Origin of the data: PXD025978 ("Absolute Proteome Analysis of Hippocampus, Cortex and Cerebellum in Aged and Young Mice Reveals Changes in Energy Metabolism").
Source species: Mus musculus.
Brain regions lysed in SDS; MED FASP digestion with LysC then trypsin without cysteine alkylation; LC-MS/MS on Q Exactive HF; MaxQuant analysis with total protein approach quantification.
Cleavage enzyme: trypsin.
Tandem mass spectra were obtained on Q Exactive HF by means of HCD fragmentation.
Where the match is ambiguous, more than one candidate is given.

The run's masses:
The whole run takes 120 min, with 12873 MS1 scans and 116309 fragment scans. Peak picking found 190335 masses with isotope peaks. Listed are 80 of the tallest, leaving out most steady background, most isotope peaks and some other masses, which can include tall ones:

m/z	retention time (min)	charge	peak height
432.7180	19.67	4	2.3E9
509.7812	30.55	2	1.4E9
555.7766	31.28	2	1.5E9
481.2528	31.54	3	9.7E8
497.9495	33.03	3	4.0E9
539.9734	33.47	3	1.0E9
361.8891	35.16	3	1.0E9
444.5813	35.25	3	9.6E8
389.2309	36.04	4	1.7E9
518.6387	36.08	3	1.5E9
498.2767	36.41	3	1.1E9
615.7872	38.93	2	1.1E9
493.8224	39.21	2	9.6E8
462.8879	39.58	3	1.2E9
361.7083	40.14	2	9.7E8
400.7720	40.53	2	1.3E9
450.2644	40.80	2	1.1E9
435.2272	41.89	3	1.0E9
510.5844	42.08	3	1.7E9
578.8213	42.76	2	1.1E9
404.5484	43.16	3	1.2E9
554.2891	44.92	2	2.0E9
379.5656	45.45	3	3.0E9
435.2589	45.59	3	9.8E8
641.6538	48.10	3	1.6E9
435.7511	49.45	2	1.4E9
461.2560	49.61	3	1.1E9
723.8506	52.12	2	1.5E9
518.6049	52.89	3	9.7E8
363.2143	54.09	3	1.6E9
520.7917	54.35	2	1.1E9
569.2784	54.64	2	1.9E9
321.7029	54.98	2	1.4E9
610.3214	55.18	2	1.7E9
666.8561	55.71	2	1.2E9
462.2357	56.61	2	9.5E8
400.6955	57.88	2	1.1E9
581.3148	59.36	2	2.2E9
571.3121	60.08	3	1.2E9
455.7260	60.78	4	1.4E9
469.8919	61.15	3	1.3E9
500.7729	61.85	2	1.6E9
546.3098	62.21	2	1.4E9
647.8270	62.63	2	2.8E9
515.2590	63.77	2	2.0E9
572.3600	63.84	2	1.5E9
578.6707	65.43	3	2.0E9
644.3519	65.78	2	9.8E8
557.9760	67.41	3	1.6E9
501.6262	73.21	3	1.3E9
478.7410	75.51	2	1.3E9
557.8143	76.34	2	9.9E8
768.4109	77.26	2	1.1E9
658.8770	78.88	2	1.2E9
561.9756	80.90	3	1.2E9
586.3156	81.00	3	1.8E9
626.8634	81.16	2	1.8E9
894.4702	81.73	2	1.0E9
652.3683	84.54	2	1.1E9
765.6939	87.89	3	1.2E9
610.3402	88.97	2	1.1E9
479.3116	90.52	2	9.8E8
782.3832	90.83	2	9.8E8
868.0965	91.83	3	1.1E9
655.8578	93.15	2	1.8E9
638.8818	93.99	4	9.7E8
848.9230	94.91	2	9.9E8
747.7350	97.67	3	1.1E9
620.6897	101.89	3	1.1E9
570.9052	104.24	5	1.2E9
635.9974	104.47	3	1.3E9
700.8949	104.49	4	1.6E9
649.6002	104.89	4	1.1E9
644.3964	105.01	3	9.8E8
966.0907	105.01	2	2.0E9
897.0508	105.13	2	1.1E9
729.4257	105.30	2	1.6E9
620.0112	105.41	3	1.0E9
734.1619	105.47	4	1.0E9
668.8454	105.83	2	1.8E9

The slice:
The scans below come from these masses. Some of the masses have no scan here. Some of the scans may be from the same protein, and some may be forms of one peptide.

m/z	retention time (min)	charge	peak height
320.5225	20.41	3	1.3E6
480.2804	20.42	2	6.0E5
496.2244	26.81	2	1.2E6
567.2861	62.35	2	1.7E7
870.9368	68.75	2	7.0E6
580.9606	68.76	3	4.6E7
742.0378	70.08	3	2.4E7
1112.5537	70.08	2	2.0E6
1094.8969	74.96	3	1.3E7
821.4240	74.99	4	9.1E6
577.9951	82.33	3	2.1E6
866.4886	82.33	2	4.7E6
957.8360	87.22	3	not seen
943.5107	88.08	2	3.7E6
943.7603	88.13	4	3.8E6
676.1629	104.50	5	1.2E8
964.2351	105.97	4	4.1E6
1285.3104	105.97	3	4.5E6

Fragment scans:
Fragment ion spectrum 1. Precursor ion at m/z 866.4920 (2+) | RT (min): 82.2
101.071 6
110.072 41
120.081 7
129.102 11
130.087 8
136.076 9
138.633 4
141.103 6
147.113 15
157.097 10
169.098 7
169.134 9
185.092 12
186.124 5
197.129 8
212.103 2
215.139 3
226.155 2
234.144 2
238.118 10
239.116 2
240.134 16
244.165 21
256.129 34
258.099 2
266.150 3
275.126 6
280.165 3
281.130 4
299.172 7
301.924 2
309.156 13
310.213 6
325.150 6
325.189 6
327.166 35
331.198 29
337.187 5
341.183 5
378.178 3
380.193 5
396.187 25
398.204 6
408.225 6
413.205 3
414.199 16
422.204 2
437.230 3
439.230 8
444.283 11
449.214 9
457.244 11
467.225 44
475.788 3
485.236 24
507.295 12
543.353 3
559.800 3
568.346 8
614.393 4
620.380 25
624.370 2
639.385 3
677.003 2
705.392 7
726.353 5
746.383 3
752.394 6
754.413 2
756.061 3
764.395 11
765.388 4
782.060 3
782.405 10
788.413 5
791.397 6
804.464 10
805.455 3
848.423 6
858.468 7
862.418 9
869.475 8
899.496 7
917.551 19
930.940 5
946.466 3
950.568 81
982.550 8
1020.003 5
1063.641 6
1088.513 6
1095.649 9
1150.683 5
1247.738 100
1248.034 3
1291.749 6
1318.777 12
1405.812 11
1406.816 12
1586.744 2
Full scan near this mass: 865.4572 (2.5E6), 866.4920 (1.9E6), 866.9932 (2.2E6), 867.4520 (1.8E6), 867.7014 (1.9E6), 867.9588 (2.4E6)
Top hit: SPAASAPSLPPAAAVLPSK
Assignment confidence: high
Source protein: Reticulon-4 (Rtn4, Q99P72)
Explained peaks:
- 1247.738: y13
- 950.568: y10
- 467.225: b6-H2O
- 327.166: b4
- 256.129: b3
- 331.198: y3
- 396.187: b5-H2O
- 485.236: b6
- 240.134: int. PAA
- 414.199: b5
- 147.113: y1
- 309.156: b4-H2O
- 185.092: b2
- 507.295: int. PPAAAV
- 1318.777: y14
- 1406.816: y15 isotope
- 1405.812: y15
- 129.102: y1-H2O
- 444.283: y4
- 764.395: b9-H2O
- 457.244: a6
- 238.118: b3-H2O
- 782.405: b9
- 157.097: a2
- 130.087: y1-NH3
- 169.098: int. PA
- 299.172: a4
- 398.204: int. PAASA
- 141.103: int. PA-CO
- 408.225: int. PPAAA
- 310.213: int. VLP
- 1063.641: y11
- 337.187: int. PPAA
- 1150.683: y12
- 614.393: y6
- 475.788: y10²⁺
- 266.150: int. PPA
- 543.353: y5
- 624.370: y13²⁺
- 754.413: a9
- 234.144: y2

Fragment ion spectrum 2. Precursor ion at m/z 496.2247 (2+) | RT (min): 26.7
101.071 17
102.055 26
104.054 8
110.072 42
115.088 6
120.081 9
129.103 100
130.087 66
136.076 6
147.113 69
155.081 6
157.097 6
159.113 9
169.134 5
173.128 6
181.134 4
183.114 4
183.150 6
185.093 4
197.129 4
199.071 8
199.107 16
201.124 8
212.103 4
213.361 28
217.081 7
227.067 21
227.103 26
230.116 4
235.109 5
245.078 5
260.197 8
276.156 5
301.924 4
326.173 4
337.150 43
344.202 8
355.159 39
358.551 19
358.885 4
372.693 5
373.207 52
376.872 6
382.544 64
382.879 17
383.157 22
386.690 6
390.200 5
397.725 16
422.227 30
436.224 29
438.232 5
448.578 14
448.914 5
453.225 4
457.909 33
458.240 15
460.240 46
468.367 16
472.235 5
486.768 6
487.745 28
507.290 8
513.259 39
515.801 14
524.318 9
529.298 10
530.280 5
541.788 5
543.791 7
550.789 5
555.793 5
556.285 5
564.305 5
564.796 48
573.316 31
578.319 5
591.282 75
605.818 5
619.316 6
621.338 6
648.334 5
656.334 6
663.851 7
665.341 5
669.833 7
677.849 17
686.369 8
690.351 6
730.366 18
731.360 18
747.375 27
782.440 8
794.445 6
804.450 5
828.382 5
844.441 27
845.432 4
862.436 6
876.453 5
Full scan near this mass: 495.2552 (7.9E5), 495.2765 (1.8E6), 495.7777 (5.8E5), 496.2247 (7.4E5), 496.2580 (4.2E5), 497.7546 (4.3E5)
Top hit: EDGVMSPEK
Assignment confidence: very high
Source protein: Reticulon-4 (Rtn4, Q99P72)
Explained peaks:
- 129.103: y1-H2O
- 591.282: y5
- 147.113: y1
- 130.087: y1-NH3
- 373.207: y3
- 460.240: y4
- 747.375: y7
- 102.055: a1
- 383.157: b4-H2O
- 227.067: b2-H2O
- 104.054: Imm-M
- 217.081: a2
- 690.351: y6
- 245.078: b2
- 276.156: y2

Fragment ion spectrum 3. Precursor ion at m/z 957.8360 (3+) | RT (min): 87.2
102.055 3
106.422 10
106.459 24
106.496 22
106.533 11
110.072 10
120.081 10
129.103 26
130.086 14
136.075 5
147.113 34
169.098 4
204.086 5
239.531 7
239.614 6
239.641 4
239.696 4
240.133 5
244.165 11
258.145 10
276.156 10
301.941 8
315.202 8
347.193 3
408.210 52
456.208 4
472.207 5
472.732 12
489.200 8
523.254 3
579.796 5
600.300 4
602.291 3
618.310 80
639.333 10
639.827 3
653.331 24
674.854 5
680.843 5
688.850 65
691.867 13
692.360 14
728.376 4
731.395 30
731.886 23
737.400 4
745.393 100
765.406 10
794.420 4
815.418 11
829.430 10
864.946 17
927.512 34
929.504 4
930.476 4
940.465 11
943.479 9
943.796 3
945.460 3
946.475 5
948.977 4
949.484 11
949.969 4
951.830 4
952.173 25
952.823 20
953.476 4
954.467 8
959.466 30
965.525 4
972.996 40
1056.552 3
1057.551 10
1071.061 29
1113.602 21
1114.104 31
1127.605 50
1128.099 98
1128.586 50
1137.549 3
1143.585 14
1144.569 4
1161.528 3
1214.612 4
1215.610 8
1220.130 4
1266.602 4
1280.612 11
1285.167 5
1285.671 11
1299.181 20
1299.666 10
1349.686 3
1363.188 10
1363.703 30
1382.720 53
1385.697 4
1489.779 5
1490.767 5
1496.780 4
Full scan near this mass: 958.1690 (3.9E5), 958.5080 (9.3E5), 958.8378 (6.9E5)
Top hit: RRGSGSVDETLFALPAASEPVIPSSAEK
Assignment confidence: very high
Source protein: Reticulon-4 (Rtn4, Q99P72)
Explained peaks:
- 745.393: b14²⁺
- 1128.099: b22²⁺ isotope
- 618.310: y6
- 688.850: b13²⁺
- 1382.720: y14
- 408.210: b8²⁺
- 1127.605: b22²⁺
- 972.996: b19²⁺
- 147.113: y1
- 927.512: y9
- 731.395: y7
- 1071.061: b21²⁺
- 129.103: y1-H2O
- 952.173: precursor-NH3³⁺
- 653.331: b12²⁺
- 864.946: b17²⁺
- 1143.585: y11
- 130.086: y1-NH3
- 691.867: y14²⁺
- 472.732: b9²⁺
- 1285.671: y13
- 815.418: b8
- 829.430: b16²⁺
- 120.081: Imm-F
- 276.156: y2
- 1363.188: b27²⁺
- 258.145: y2-H2O
- 472.207: int. PSSAE
- 579.796: b11²⁺
- 1489.779: b14
- 240.133: int. PAA
- 456.208: int. PAASE
- 1214.612: y12
- 951.830: precursor-H2O³⁺
- 169.098: int. PA
- 600.300: y6-H2O
- 1056.552: y10
- 1349.686: y27-NH3²⁺
- 523.254: b10²⁺
- 102.055: Imm-E
- 347.193: y3

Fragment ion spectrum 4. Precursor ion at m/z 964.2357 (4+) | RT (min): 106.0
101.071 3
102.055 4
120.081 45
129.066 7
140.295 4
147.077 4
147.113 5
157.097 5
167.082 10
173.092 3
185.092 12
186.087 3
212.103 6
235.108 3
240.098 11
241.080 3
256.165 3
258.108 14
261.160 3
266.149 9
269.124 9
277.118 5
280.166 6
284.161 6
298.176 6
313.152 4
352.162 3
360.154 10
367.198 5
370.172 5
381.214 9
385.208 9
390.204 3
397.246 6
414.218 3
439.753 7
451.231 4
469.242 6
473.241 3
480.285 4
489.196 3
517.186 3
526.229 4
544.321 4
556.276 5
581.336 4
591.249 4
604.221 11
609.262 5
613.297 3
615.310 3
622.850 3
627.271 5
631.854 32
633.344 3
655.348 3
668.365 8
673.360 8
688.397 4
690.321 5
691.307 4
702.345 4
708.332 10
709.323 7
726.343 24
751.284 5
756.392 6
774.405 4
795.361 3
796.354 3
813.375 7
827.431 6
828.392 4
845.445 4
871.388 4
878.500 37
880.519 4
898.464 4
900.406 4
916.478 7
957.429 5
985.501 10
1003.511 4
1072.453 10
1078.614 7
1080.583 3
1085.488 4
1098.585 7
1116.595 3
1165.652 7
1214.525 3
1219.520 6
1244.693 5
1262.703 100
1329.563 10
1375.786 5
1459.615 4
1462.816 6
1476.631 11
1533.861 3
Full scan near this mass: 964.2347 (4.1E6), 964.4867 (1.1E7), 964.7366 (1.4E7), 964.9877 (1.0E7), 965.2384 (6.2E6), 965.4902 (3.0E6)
Top hit: EQPGNTVSSGQEDFPSVLFETAASLPSLSPLSTVSFK
Assignment confidence: very high
Source protein: Reticulon-4 (Rtn4, Q99P72)
Explained peaks:
- 1262.703: y12
- 120.081: Imm-F
- 878.500: y8
- 631.854: y12²⁺
- 726.343: b7
- 258.108: b2
- 185.092: int. PS
- 240.098: b2-H2O
- 1476.631: b14
- 167.082: int. PS-H2O
- 708.332: b7-H2O
- 360.154: int. DFP
- 1329.563: b13
- 269.124: int. PGN
- 385.208: int. SLPS
- 266.149: int. PSV-H2O
- 381.214: y3
- 668.365: y6
- 673.360: int. PSVLFE
- 709.323: b7-NH3
- 1078.614: y10
- 1165.652: y11
- 813.375: b8
- 439.753: y8²⁺
- 469.242: int. PGNTV
- 280.166: int. SLP-H2O
- 1462.816: y14
- 397.246: int. PSVL
- 284.161: int. PSV
- 298.176: int. SLP
- 1244.693: y12-H2O
- 957.429: b10
- 609.262: b6-H2O
- 1375.786: y13
- 277.118: int. FE
- 627.271: b6
- 370.172: int. PGNT
- 157.097: int. PS-CO
- 556.276: int. PGNTVS
- 147.113: y1
- 102.055: a1
- 480.285: y4
- 688.397: y13²⁺
- 1459.615: b14-NH3
- 581.336: y5
- 900.406: b9
- 1085.488: b11
- 526.229: b5
- 186.087: int. GQ
- 489.196: int. EDFP
- 1533.861: y15
- 241.080: b2-NH3
- 261.160: int. LF
- 796.354: b8-NH3
- 795.361: b8-H2O
- 390.204: int. LFE
- 101.071: Imm-Q
- 173.092: int. TA
- 1214.525: b12
- 622.850: y12-H2O²⁺
- 235.108: int. SF

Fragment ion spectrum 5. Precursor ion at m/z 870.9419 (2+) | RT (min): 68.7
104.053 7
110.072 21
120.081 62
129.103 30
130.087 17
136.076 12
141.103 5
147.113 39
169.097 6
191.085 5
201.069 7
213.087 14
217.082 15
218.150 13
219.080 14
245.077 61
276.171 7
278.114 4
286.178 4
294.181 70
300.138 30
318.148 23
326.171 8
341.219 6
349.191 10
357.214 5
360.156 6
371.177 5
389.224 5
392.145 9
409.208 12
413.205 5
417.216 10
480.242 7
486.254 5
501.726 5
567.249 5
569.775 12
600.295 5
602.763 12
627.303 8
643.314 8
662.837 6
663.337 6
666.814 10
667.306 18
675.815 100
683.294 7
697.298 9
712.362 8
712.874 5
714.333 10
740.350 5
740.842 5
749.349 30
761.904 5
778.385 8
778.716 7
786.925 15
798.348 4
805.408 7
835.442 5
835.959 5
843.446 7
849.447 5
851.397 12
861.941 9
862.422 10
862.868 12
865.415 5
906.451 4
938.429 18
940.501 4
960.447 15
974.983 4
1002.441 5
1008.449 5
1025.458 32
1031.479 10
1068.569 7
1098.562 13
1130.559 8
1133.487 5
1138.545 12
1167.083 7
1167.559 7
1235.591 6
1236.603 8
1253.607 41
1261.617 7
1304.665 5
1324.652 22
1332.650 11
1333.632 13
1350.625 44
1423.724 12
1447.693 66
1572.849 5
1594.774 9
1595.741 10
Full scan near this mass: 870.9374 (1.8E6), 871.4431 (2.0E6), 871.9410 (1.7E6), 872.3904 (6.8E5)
Top hit: MSVVAPVREEYADFK
Assignment confidence: high
Source protein: Reticulon-4 (Rtn4, Q99P72)
Explained peaks:
- 294.181: y2
- 1447.693: b13
- 120.081: Imm-F
- 1253.607: y10
- 147.113: y1
- 129.103: y1-H2O
- 300.138: b3-H2O
- 318.148: b3
- 1324.652: y11
- 130.087: y1-NH3
- 219.080: b2
- 1098.562: b10
- 136.076: Imm-Y
- 1423.724: y12
- 409.208: y3
- 569.775: y9-H2O²⁺
- 1138.545: y9-H2O
- 1332.650: b12
- 417.216: b4
- 862.422: precursor-NH3²⁺
- 1594.774: b14
- 861.941: precursor-H2O²⁺
- 627.303: y10²⁺
- 643.314: y5
- 712.362: y12²⁺
- 1236.603: y10-NH3
- 805.408: y14²⁺
- 276.171: y2-H2O
- 104.053: Imm-M
- 480.242: y4
- 201.069: b2-H2O
- 1261.617: b11
- 663.337: y11²⁺ isotope
- 169.097: int. AP
- 1235.591: y10-H2O
- 662.837: y11²⁺
- 761.904: y13²⁺
- 141.103: int. AP-CO
- 191.085: a2
- 389.224: a4
- 1304.665: a12
- 357.214: int. SVVA
- 286.178: int. SVV

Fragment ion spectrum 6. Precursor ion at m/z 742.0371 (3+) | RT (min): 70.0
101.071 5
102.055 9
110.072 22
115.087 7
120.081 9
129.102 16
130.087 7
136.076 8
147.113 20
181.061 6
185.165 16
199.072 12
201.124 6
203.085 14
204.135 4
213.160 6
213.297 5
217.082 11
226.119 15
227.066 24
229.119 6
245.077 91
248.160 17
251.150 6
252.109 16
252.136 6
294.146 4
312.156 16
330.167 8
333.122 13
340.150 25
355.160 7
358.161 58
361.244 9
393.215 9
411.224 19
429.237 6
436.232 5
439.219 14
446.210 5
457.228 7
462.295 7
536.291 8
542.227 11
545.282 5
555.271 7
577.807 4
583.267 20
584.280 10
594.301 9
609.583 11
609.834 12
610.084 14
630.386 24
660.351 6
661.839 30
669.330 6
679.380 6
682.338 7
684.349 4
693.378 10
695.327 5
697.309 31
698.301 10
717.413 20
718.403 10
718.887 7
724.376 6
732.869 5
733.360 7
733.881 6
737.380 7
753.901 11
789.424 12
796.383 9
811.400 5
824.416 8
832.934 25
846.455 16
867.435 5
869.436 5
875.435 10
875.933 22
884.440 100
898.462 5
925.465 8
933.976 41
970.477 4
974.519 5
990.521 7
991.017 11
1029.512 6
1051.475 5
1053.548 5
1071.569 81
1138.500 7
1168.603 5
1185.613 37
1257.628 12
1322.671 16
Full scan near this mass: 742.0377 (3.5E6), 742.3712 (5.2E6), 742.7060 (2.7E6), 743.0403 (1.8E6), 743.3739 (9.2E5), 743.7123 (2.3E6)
Top hit: EDLVCSAALHNPQESPATLTK
Assignment confidence: very high
Source protein: Reticulon-4 (Rtn4, Q99P72)
Explained peaks:
- 884.440: y17²⁺
- 245.077: b2
- 1071.569: y10
- 358.161: b3
- 933.976: y18²⁺
- 1185.613: y11
- 661.839: y12²⁺
- 832.934: y16²⁺
- 340.150: b3-H2O
- 227.066: b2-H2O
- 630.386: y6
- 875.933: y17-NH3²⁺
- 110.072: Imm-H
- 147.113: y1
- 717.413: y7
- 248.160: y2
- 1322.671: y12
- 846.455: y8
- 185.165: int. LV-CO
- 252.109: int. HN
- 129.102: y1-H2O
- 226.119: int. PQ
- 203.085: int. VC
- 439.219: b4-H2O
- 333.122: int. CSAA
- 789.424: y15²⁺
- 753.901: y14²⁺
- 991.017: y19²⁺ isotope
- 542.227: b5-H2O
- 217.082: a2
- 875.435: y17-H2O²⁺
- 102.055: a1
- 361.244: y3
- 925.465: y18-NH3²⁺
- 536.291: y10²⁺
- 824.416: y16-NH3²⁺
- 330.167: a3
- 130.087: y1-NH3
- 462.295: y4
- 990.521: y19²⁺
- 457.228: b4
- 355.160: int. PQE
- 251.150: int. LH
- 213.160: int. LV
- 429.237: a4
- 201.124: int. DL-CO
- 229.119: int. DL
- 436.232: int. ALHN
- 974.519: y9
- 101.071: Imm-Q
- 1053.548: y10-H2O

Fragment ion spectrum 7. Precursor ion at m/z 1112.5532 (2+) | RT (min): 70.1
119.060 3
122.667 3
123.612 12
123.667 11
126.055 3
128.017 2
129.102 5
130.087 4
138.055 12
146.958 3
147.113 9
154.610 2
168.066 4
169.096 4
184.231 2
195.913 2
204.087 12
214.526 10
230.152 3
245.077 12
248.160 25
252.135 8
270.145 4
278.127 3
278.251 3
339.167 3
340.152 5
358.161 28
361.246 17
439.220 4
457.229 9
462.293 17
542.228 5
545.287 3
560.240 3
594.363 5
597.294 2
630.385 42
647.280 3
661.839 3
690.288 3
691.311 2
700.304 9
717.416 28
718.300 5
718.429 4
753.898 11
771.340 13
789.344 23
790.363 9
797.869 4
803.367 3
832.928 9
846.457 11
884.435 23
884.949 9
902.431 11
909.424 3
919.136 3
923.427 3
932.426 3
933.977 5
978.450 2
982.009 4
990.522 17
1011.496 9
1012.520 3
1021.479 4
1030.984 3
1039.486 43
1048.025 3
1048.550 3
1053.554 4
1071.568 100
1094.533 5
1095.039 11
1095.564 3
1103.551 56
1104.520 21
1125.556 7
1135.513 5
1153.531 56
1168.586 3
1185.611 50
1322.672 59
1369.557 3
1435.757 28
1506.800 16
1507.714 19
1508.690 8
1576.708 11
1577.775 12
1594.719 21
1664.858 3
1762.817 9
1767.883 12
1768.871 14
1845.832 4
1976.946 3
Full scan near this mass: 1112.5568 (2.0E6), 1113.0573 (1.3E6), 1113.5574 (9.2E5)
Same neutral mass as scan 6, at another charge and at about the same time. The peaks in common include scan 6's y11, y12, y12²⁺, y14²⁺, y16²⁺, y17²⁺, y18²⁺ and y19²⁺.
Top hit: EDLVCSAALHNPQESPATLTK
Assignment confidence: very high
Source protein: Reticulon-4 (Rtn4, Q99P72)
Explained peaks:
- 1071.568: y10
- 1322.672: y12
- 1153.531: b11
- 1103.551: precursor-H2O²⁺
- 1185.611: y11
- 1039.486: b10
- 630.385: y6
- 1435.757: y13
- 717.416: y7
- 358.161: b3
- 248.160: y2
- 884.435: y17²⁺
- 789.344: b8
- 1594.719: b15
- 361.246: y3
- 990.522: y19²⁺
- 462.293: y4
- 1506.800: y14
- 771.340: b8-H2O
- 245.077: b2
- 1767.883: y17
- 753.898: y14²⁺
- 902.431: b9
- 1576.708: b15-H2O
- 846.457: y8
- 457.229: b4
- 1762.817: b17
- 832.928: y16²⁺
- 1011.496: a10
- 147.113: y1
- 700.304: b7-H2O
- 252.135: int. PAT-H2O
- 718.300: b7
- 542.228: b5-H2O
- 1135.513: b11-H2O
- 129.102: y1-H2O
- 933.977: y18²⁺
- 340.152: b3-H2O
- 270.145: int. PAT
- 982.009: y19-NH3²⁺
- 1053.554: y10-H2O
- 169.096: int. PA
- 1845.832: b18-H2O
- 130.087: y1-NH3
- 439.220: b4-H2O
- 797.869: b15²⁺
- 1021.479: b10-H2O
- 1976.946: b19
- 560.240: b5
- 923.427: b18-H2O²⁺
- 1168.586: y11-NH3
- 932.426: b18²⁺
- 230.152: y2-H2O
- 1664.858: y16
- 1030.984: b20-NH3²⁺
- 647.280: b6
- 1048.025: y20²⁺
- 661.839: y12²⁺

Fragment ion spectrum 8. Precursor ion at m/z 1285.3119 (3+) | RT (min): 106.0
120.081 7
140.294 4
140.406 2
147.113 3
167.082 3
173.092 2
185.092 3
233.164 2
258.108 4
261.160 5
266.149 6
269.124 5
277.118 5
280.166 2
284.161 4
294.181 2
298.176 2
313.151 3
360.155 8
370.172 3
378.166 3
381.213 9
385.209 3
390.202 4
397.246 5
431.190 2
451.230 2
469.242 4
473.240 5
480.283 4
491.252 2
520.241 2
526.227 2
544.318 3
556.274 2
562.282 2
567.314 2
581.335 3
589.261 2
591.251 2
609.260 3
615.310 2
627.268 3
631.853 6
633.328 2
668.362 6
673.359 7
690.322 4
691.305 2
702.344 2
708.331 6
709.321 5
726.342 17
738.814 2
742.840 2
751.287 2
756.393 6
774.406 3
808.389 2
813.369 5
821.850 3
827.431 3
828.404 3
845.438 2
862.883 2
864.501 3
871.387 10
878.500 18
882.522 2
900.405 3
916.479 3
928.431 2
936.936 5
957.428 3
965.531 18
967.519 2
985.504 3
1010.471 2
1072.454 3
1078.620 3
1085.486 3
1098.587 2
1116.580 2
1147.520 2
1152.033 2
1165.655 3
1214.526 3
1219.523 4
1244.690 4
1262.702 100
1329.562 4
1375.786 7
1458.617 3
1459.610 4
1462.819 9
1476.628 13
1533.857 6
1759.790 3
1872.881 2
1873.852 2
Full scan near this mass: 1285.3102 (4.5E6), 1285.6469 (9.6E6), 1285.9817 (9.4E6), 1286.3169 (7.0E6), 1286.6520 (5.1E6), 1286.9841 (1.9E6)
The same neutral mass as scan 4, in a different charge state and at about the same time. Shared peaks include scan 4's y8, y10, y11, y12, y12²⁺, y13, y14 and y15.
Top hit: EQPGNTVSSGQEDFPSVLFETAASLPSLSPLSTVSFK
Assignment confidence: very high
Source protein: Reticulon-4 (Rtn4, Q99P72)
Explained peaks:
- 1262.702: y12
- 878.500: y8
- 965.531: y9
- 726.342: b7
- 1476.628: b14
- 381.213: y3
- 1462.819: y14
- 360.155: int. DFP
- 1375.786: y13
- 673.359: int. PSVLFE
- 120.081: Imm-F
- 266.149: int. PSV-H2O
- 708.331: b7-H2O
- 1533.857: y15
- 631.853: y12²⁺
- 668.362: y6
- 261.160: int. LF
- 813.369: b8
- 269.124: int. PGN
- 277.118: int. FE
- 709.321: b7-NH3
- 397.246: int. PSVL
- 480.283: y4
- 469.242: int. PGNTV
- 1459.610: b14-NH3
- 1329.562: b13
- 390.202: int. LFE
- 258.108: b2
- 1244.690: y12-H2O
- 284.161: int. PSV
- 385.209: int. SLPS
- 167.082: int. PS-H2O
- 147.113: y1
- 1759.790: b17
- 900.405: b9
- 378.166: int. FET
- 1085.486: b11
- 544.318: int. PSVLF
- 581.335: y5
- 1165.655: y11
- 627.268: b6
- 1078.620: y10
- 609.260: b6-H2O
- 370.172: int. PGNT
- 185.092: int. PS
- 1458.617: b14-H2O
- 957.428: b10
- 1214.526: b12
- 294.181: y2
- 556.274: int. PGNTVS
- 233.164: int. LF-CO
- 526.227: b5
- 280.166: int. SLP-H2O
- 298.176: int. SLP
- 1872.881: b18
- 173.092: int. TA
- 491.252: int. LFET

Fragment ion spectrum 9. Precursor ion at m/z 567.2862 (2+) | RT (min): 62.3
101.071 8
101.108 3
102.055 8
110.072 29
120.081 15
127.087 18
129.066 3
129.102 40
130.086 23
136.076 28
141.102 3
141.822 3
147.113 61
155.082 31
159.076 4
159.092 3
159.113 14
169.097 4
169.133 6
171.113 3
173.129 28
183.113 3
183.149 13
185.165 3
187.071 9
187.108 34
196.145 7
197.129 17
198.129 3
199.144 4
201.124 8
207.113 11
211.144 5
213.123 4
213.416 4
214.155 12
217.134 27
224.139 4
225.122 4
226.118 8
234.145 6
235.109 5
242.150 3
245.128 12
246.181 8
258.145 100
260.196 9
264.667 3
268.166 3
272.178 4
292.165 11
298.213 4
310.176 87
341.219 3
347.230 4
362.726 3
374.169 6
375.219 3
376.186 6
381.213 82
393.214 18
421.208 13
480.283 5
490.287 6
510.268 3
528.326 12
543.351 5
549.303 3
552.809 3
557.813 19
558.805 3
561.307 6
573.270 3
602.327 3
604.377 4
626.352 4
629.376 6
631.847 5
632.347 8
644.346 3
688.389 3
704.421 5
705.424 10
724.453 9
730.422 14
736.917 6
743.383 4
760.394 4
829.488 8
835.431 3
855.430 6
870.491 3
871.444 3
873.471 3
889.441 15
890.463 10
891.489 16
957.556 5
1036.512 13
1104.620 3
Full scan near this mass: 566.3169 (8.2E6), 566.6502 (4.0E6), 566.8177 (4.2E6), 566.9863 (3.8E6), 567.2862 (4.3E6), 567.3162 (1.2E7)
Top hit: PFEQAWEVK
Assignment confidence: very high
Source protein: Reticulon-4 (Rtn4, Q99P72)
Explained peaks:
- 147.113: y1
- 129.102: y1-H2O
- 217.134: a2
- 130.086: y1-NH3
- 889.441: y7
- 120.081: Imm-F
- 1036.512: y8
- 245.128: b2
- 102.055: Imm-E
- 632.347: y5
- 246.181: y2
- 101.071: Imm-Q
- 374.169: b3
- 561.307: y4
- 743.383: y6-NH3
- 760.394: y6
- 573.270: b5
- 375.219: y3
- 159.092: Imm-W
- 871.444: y7-H2O
- 101.108: Imm-K

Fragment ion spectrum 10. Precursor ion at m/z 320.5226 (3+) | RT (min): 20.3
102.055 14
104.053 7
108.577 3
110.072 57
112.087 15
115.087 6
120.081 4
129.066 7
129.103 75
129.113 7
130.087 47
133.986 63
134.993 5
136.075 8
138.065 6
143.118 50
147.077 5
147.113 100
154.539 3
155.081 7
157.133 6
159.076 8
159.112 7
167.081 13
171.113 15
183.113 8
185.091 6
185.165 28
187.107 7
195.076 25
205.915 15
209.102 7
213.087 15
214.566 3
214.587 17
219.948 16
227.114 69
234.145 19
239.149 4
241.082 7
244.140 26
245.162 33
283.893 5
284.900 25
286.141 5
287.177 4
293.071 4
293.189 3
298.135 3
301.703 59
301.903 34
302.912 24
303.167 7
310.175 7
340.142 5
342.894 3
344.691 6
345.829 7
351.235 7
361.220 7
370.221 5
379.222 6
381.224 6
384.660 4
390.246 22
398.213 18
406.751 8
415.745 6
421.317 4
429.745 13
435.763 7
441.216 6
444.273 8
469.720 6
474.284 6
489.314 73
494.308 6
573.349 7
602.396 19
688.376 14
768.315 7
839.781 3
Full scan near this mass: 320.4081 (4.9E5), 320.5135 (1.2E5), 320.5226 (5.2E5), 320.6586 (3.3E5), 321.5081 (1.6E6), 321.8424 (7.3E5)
Top hit: EEVIVRSK
Assignment confidence: very high
Source protein: Reticulon-4 (Rtn4, Q99P72)
Explained peaks:
- 147.113: y1
- 129.103: y1-H2O
- 489.314: y4
- 301.703: y5²⁺
- 130.087: y1-NH3
- 245.162: y4²⁺
- 390.246: y3
- 234.145: y2
- 602.396: y5
- 112.087: Imm-R-NH3
- 102.055: a1
- 406.751: y7-H2O²⁺
- 351.235: y6²⁺
- 129.113: Imm-R
- 241.082: b2-H2O
- 293.189: y5-NH3²⁺

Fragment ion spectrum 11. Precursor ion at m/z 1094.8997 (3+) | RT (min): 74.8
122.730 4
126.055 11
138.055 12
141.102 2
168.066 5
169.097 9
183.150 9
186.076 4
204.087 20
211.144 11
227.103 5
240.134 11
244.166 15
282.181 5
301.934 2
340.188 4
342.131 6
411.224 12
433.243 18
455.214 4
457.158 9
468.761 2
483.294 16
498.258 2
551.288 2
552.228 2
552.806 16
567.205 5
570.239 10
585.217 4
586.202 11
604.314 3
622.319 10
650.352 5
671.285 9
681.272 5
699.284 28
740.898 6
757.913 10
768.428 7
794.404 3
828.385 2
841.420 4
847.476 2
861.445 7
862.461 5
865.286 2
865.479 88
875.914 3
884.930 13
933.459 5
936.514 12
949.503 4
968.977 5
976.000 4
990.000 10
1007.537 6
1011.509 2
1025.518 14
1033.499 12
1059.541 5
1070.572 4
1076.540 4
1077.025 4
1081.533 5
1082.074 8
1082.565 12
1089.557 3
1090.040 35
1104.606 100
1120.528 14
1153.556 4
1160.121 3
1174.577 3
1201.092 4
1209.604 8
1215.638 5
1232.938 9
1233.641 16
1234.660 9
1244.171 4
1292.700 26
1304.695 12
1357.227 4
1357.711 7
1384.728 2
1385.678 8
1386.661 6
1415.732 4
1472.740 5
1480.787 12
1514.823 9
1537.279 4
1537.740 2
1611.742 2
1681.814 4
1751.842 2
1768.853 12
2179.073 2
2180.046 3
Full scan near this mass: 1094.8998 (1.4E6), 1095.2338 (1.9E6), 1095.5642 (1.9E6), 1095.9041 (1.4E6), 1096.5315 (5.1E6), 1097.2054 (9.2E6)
Top hit: LPEDDEPPARPPAPAGASPLAEPAAPPSTPAAPK
Assignment confidence: very high
Source protein: Reticulon-4 (Rtn4, Q99P72)
Explained peaks:
- 1104.606: y12
- 865.479: y9
- 1090.040: b22²⁺
- 699.284: b6
- 1292.700: y28²⁺
- 433.243: y9²⁺
- 552.806: y12²⁺
- 483.294: y5
- 1233.641: y13
- 244.166: y2
- 1120.528: b10
- 1025.518: b21²⁺
- 884.930: b18²⁺
- 1304.695: y14
- 936.514: y10
- 411.224: int. PLAE
- 1768.853: b18
- 240.134: int. APA
- 586.202: int. PEDDE
- 211.144: b2
- 570.239: b5
- 757.913: y16²⁺
- 990.000: b20²⁺
- 183.150: a2
- 1514.823: y16
- 169.097: int. PA
- 457.158: int. PEDD
- 671.285: a6
- 1209.604: b25²⁺
- 1082.074: y24²⁺
- 1385.678: b13
- 768.428: y8
- 342.131: int. PED
- 933.459: b19²⁺
- 1215.638: y13-H2O
- 282.181: int. PLA
- 227.103: int. PE
- 681.272: b6-H2O
- 1081.533: b22-NH3²⁺
- 1357.227: y29²⁺
- 1681.814: b17
- 1244.171: y27²⁺
- 340.188: b3
- 455.214: b4
- 1201.092: b25-NH3²⁺
- 841.420: b17²⁺
- 949.503: y21²⁺
- 1160.121: y25²⁺
- 2179.073: b22
- 847.476: y9-H2O
- 552.228: b5-H2O
- 141.102: int. PA-CO
- 468.761: y10²⁺
- 1751.842: b18-NH3

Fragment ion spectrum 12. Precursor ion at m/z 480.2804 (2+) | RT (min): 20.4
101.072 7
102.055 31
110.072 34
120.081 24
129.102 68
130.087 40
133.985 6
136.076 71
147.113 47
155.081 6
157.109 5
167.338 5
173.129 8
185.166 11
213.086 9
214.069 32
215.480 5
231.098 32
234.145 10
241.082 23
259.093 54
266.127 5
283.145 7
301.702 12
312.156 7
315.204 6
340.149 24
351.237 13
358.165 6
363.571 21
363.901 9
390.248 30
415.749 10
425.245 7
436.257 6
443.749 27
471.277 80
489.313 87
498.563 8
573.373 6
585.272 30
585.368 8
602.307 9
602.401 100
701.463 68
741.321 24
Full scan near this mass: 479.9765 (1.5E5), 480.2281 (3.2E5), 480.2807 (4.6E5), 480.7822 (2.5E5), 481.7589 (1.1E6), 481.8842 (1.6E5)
The same neutral mass as scan 10, at another charge and at about the same time. Recurring here: that scan's y1, y2, y3, y4, y5, y5²⁺ and y6²⁺.
Top hit: EEVIVRSK
Assignment confidence: very high
Source protein: Reticulon-4 (Rtn4, Q99P72)
Explained peaks:
- 602.401: y5
- 489.313: y4
- 471.277: precursor-H2O²⁺
- 129.102: y1-H2O
- 701.463: y6
- 259.093: b2
- 147.113: y1
- 130.087: y1-NH3
- 231.098: a2
- 102.055: a1
- 390.248: y3
- 340.149: b3-H2O
- 241.082: b2-H2O
- 351.237: y6²⁺
- 301.702: y5²⁺
- 234.145: y2
- 585.368: y5-NH3
- 358.165: b3

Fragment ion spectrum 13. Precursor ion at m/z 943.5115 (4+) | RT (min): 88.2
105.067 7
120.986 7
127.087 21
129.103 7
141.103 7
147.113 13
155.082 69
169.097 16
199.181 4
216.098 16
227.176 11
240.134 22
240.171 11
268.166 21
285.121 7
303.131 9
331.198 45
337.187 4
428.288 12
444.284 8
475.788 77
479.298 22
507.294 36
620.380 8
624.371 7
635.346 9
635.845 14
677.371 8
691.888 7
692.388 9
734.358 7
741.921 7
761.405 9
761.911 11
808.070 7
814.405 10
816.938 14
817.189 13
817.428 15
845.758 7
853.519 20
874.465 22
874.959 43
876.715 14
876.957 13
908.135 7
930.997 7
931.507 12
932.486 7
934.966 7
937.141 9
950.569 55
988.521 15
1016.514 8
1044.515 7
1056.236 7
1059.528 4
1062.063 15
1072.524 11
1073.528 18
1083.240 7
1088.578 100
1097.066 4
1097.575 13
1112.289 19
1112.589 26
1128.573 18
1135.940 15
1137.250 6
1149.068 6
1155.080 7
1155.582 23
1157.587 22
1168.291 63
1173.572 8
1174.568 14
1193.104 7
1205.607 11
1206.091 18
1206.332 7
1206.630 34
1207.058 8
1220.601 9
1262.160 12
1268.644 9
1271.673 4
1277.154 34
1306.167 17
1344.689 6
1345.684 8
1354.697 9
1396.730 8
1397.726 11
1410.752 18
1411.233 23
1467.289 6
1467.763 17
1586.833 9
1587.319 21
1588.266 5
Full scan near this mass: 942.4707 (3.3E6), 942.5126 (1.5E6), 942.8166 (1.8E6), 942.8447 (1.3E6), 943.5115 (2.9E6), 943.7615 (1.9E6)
Top hit: GPLPAAPPTAPERQPSWERSPAASAPSLPPAAAVLPSK selected as M+1
Assignment confidence: high
Source protein: Reticulon-4 (Rtn4, Q99P72)
Explained peaks:
- 1088.578: y32³⁺
- 475.788: y10²⁺
- 155.082: b2
- 1168.291: y35³⁺
- 950.569: y10
- 331.198: y3
- 507.294: b6
- 240.134: int. PAA
- 479.298: a6
- 127.087: a2
- 268.166: b3
- 853.519: y9
- 1135.940: y34³⁺
- 147.113: y1
- 240.171: a3
- 1345.684: b27-NH3²⁺
- 444.284: y4
- 624.371: y13²⁺
- 1056.236: y31³⁺
- 129.103: y1-H2O
- 337.187: int. PAAP

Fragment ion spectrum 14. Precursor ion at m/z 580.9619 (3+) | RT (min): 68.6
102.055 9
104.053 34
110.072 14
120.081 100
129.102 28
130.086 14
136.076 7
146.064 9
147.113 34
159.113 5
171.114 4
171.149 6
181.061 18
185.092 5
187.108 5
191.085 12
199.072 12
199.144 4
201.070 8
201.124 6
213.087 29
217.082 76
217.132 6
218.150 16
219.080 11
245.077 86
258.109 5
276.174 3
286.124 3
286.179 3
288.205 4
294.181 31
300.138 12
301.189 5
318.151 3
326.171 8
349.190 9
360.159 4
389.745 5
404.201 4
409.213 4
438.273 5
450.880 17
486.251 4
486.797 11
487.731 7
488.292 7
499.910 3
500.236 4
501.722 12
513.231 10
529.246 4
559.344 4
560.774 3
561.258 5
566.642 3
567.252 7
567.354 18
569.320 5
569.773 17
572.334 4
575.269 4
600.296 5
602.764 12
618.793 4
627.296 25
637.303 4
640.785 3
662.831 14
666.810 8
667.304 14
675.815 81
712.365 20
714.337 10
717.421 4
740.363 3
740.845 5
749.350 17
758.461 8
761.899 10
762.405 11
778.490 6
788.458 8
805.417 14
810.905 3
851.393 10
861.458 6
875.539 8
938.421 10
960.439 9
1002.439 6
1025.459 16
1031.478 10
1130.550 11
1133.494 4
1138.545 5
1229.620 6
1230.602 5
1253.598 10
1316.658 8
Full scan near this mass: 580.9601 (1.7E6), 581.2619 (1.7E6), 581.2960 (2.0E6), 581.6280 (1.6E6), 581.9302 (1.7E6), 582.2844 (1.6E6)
The same neutral mass as scan 5, in a different charge state and at about the same time. Shared peaks include that scan's b3, y1, y2, y3, y11²⁺, y12²⁺, y13²⁺ and y14²⁺.
Top hit: MSVVAPVREEYADFK
Assignment confidence: very high
Source protein: Reticulon-4 (Rtn4, Q99P72)
Explained peaks:
- 120.081: Imm-F
- 147.113: y1
- 104.053: Imm-M
- 294.181: y2
- 129.102: y1-H2O
- 712.365: y12²⁺
- 130.086: y1-NH3
- 805.417: y14²⁺
- 662.831: y11²⁺
- 191.085: a2
- 300.138: b3-H2O
- 219.080: b2
- 762.405: y13²⁺ isotope
- 761.899: y13²⁺
- 102.055: Imm-E
- 201.070: b2-H2O
- 136.076: Imm-Y
- 1138.545: y9-H2O
- 529.246: y8²⁺
- 409.213: y3
- 618.793: y10-NH3²⁺
- 286.179: int. SVV
- 318.151: b3

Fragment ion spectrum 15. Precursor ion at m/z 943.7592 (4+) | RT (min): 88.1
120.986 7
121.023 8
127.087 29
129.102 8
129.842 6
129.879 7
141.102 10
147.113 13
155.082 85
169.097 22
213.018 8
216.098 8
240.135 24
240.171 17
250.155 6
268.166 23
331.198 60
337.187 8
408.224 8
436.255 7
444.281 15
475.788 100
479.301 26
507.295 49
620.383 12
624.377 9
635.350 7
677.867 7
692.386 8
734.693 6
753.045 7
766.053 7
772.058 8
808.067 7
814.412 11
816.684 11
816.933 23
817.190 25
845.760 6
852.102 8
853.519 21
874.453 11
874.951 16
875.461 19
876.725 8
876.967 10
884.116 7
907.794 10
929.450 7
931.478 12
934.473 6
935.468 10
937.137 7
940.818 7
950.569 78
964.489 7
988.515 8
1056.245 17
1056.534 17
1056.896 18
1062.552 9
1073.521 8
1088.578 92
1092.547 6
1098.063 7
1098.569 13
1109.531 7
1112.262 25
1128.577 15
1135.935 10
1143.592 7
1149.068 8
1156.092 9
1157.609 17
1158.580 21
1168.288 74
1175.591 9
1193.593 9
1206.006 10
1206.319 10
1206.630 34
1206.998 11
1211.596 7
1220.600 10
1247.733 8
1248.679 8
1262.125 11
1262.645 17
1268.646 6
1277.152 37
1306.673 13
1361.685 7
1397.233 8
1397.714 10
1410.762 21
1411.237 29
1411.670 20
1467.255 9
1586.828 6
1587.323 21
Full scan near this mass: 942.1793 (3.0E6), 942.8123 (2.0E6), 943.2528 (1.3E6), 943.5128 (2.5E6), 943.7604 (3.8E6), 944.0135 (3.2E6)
Top hit: GPLPAAPPTAPERQPSWERSPAASAPSLPPAAAVLPSK selected as M+2
Assignment confidence: moderate
Next best: GPLPAAPPTAPERQ(+0.98)PSWERSPAASAPSLPPAAAVLPSK selected as M+1 - very low
The 1 Da shift has two readings: isotope or deamidation.
Source protein: Reticulon-4 (Rtn4, Q99P72)
Explained peaks, taking the likeliest candidate:
- 475.788: y10²⁺
- 1088.578: y32³⁺
- 155.082: b2
- 950.569: y10
- 1168.288: y35³⁺
- 331.198: y3
- 507.295: b6
- 127.087: a2
- 479.301: a6
- 1112.262: y33³⁺
- 240.135: int. PAA
- 268.166: b3
- 169.097: int. PA
- 853.519: y9
- 240.171: a3
- 444.281: y4
- 147.113: y1
- 1262.125: b25²⁺
- 1135.935: y34³⁺
- 141.102: int. PA-CO
- 624.377: y13²⁺
- 337.187: int. PAAP
- 129.102: y1-H2O
- 408.224: int. PPAAA
- 1247.733: y13
- 436.255: b5
- 940.818: b28³⁺
- 250.155: b3-H2O

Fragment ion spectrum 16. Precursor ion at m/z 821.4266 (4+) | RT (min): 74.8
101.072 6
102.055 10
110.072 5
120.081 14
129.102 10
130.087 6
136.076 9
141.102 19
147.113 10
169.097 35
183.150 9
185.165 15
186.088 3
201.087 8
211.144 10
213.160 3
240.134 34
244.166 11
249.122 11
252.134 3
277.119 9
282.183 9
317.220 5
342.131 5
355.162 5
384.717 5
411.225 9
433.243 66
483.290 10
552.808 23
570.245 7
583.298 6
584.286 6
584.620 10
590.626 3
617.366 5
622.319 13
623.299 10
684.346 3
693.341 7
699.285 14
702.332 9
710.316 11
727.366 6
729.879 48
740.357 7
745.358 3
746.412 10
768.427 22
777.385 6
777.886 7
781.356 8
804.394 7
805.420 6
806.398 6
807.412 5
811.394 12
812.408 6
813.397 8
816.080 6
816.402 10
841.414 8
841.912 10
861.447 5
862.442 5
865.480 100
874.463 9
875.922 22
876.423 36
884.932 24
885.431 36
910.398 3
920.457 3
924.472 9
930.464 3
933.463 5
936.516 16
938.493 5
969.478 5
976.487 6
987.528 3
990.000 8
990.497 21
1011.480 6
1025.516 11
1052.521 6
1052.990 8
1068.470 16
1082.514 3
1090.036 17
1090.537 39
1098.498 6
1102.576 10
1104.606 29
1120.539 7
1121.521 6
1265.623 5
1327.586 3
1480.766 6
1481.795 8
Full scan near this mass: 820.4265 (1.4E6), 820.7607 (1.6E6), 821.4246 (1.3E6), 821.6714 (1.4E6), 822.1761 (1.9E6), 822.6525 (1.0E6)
The same neutral mass as scan 11, at another charge and at about the same time. The peaks in common include scan 11's y2, y5, y8, y9, y9²⁺, y10, y12 and y12²⁺.
Top hit: LPEDDEPPARPPAPAGASPLAEPAAPPSTPAAPK
Assignment confidence: very high
Source protein: Reticulon-4 (Rtn4, Q99P72)
Explained peaks:
- 865.480: y9
- 433.243: y9²⁺
- 1090.537: b22²⁺ isotope
- 885.431: b18²⁺ isotope
- 876.423: b18-NH3²⁺
- 169.097: int. PA
- 240.134: int. APA
- 1104.606: y12
- 884.932: b18²⁺
- 552.808: y12²⁺
- 768.427: y8
- 875.922: b18-H2O²⁺
- 141.102: int. PA-CO
- 1090.036: b22²⁺
- 936.516: y10
- 699.285: b6
- 244.166: y2
- 1025.516: b21²⁺
- 841.912: b17²⁺ isotope
- 211.144: b2
- 483.290: y5
- 102.055: Imm-E
- 129.102: y1-H2O
- 147.113: y1
- 282.183: int. PLA
- 411.225: int. PLAE
- 183.150: a2
- 201.087: int. AE
- 990.000: b20²⁺
- 841.414: b17²⁺
- 570.245: b5
- 777.886: b15²⁺ isotope
- 693.341: b13²⁺
- 1120.539: b10
- 130.087: y1-NH3
- 777.385: b15²⁺
- 933.463: b19²⁺
- 384.717: y8²⁺
- 342.131: int. PED

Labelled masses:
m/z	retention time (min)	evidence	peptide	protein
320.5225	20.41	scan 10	EEVIVRSK	Rtn4
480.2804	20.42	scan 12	EEVIVRSK	Rtn4
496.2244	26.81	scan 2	EDGVMSPEK	Rtn4
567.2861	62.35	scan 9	PFEQAWEVK	Rtn4
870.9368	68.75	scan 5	MSVVAPVREEYADFK	Rtn4
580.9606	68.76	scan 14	MSVVAPVREEYADFK	Rtn4
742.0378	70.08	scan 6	EDLVCSAALHNPQESPATLTK	Rtn4
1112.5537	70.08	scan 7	EDLVCSAALHNPQESPATLTK	Rtn4
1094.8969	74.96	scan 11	LPEDDEPPARPPAPAGASPLAEPAAPPSTPAAPK	Rtn4
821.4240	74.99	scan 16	LPEDDEPPARPPAPAGASPLAEPAAPPSTPAAPK	Rtn4
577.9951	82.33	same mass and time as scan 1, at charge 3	SPAASAPSLPPAAAVLPSK	Rtn4
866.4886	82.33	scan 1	SPAASAPSLPPAAAVLPSK	Rtn4
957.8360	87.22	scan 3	RRGSGSVDETLFALPAASEPVIPSSAEK	Rtn4
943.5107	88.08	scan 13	GPLPAAPPTAPERQPSWERSPAASAPSLPPAAAVLPSK selected as M+1	Rtn4
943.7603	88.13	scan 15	GPLPAAPPTAPERQPSWERSPAASAPSLPPAAAVLPSK selected as M+2 (uncertain)	Rtn4
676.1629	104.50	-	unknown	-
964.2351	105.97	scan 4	EQPGNTVSSGQEDFPSVLFETAASLPSLSPLSTVSFK	Rtn4
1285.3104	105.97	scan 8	EQPGNTVSSGQEDFPSVLFETAASLPSLSPLSTVSFK	Rtn4

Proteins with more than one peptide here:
- Scans 1, 2, 3, 4, 5, 6, 7, 8, 9, 10, 11, 12, 13, 14, 15 and 16: 10 peptides of Reticulon-4 (Rtn4, Q99P72). These scans cover residues 90-189, 195-231, 305-312, 315-335, 339-347 and 357-380 of its 1162 residues.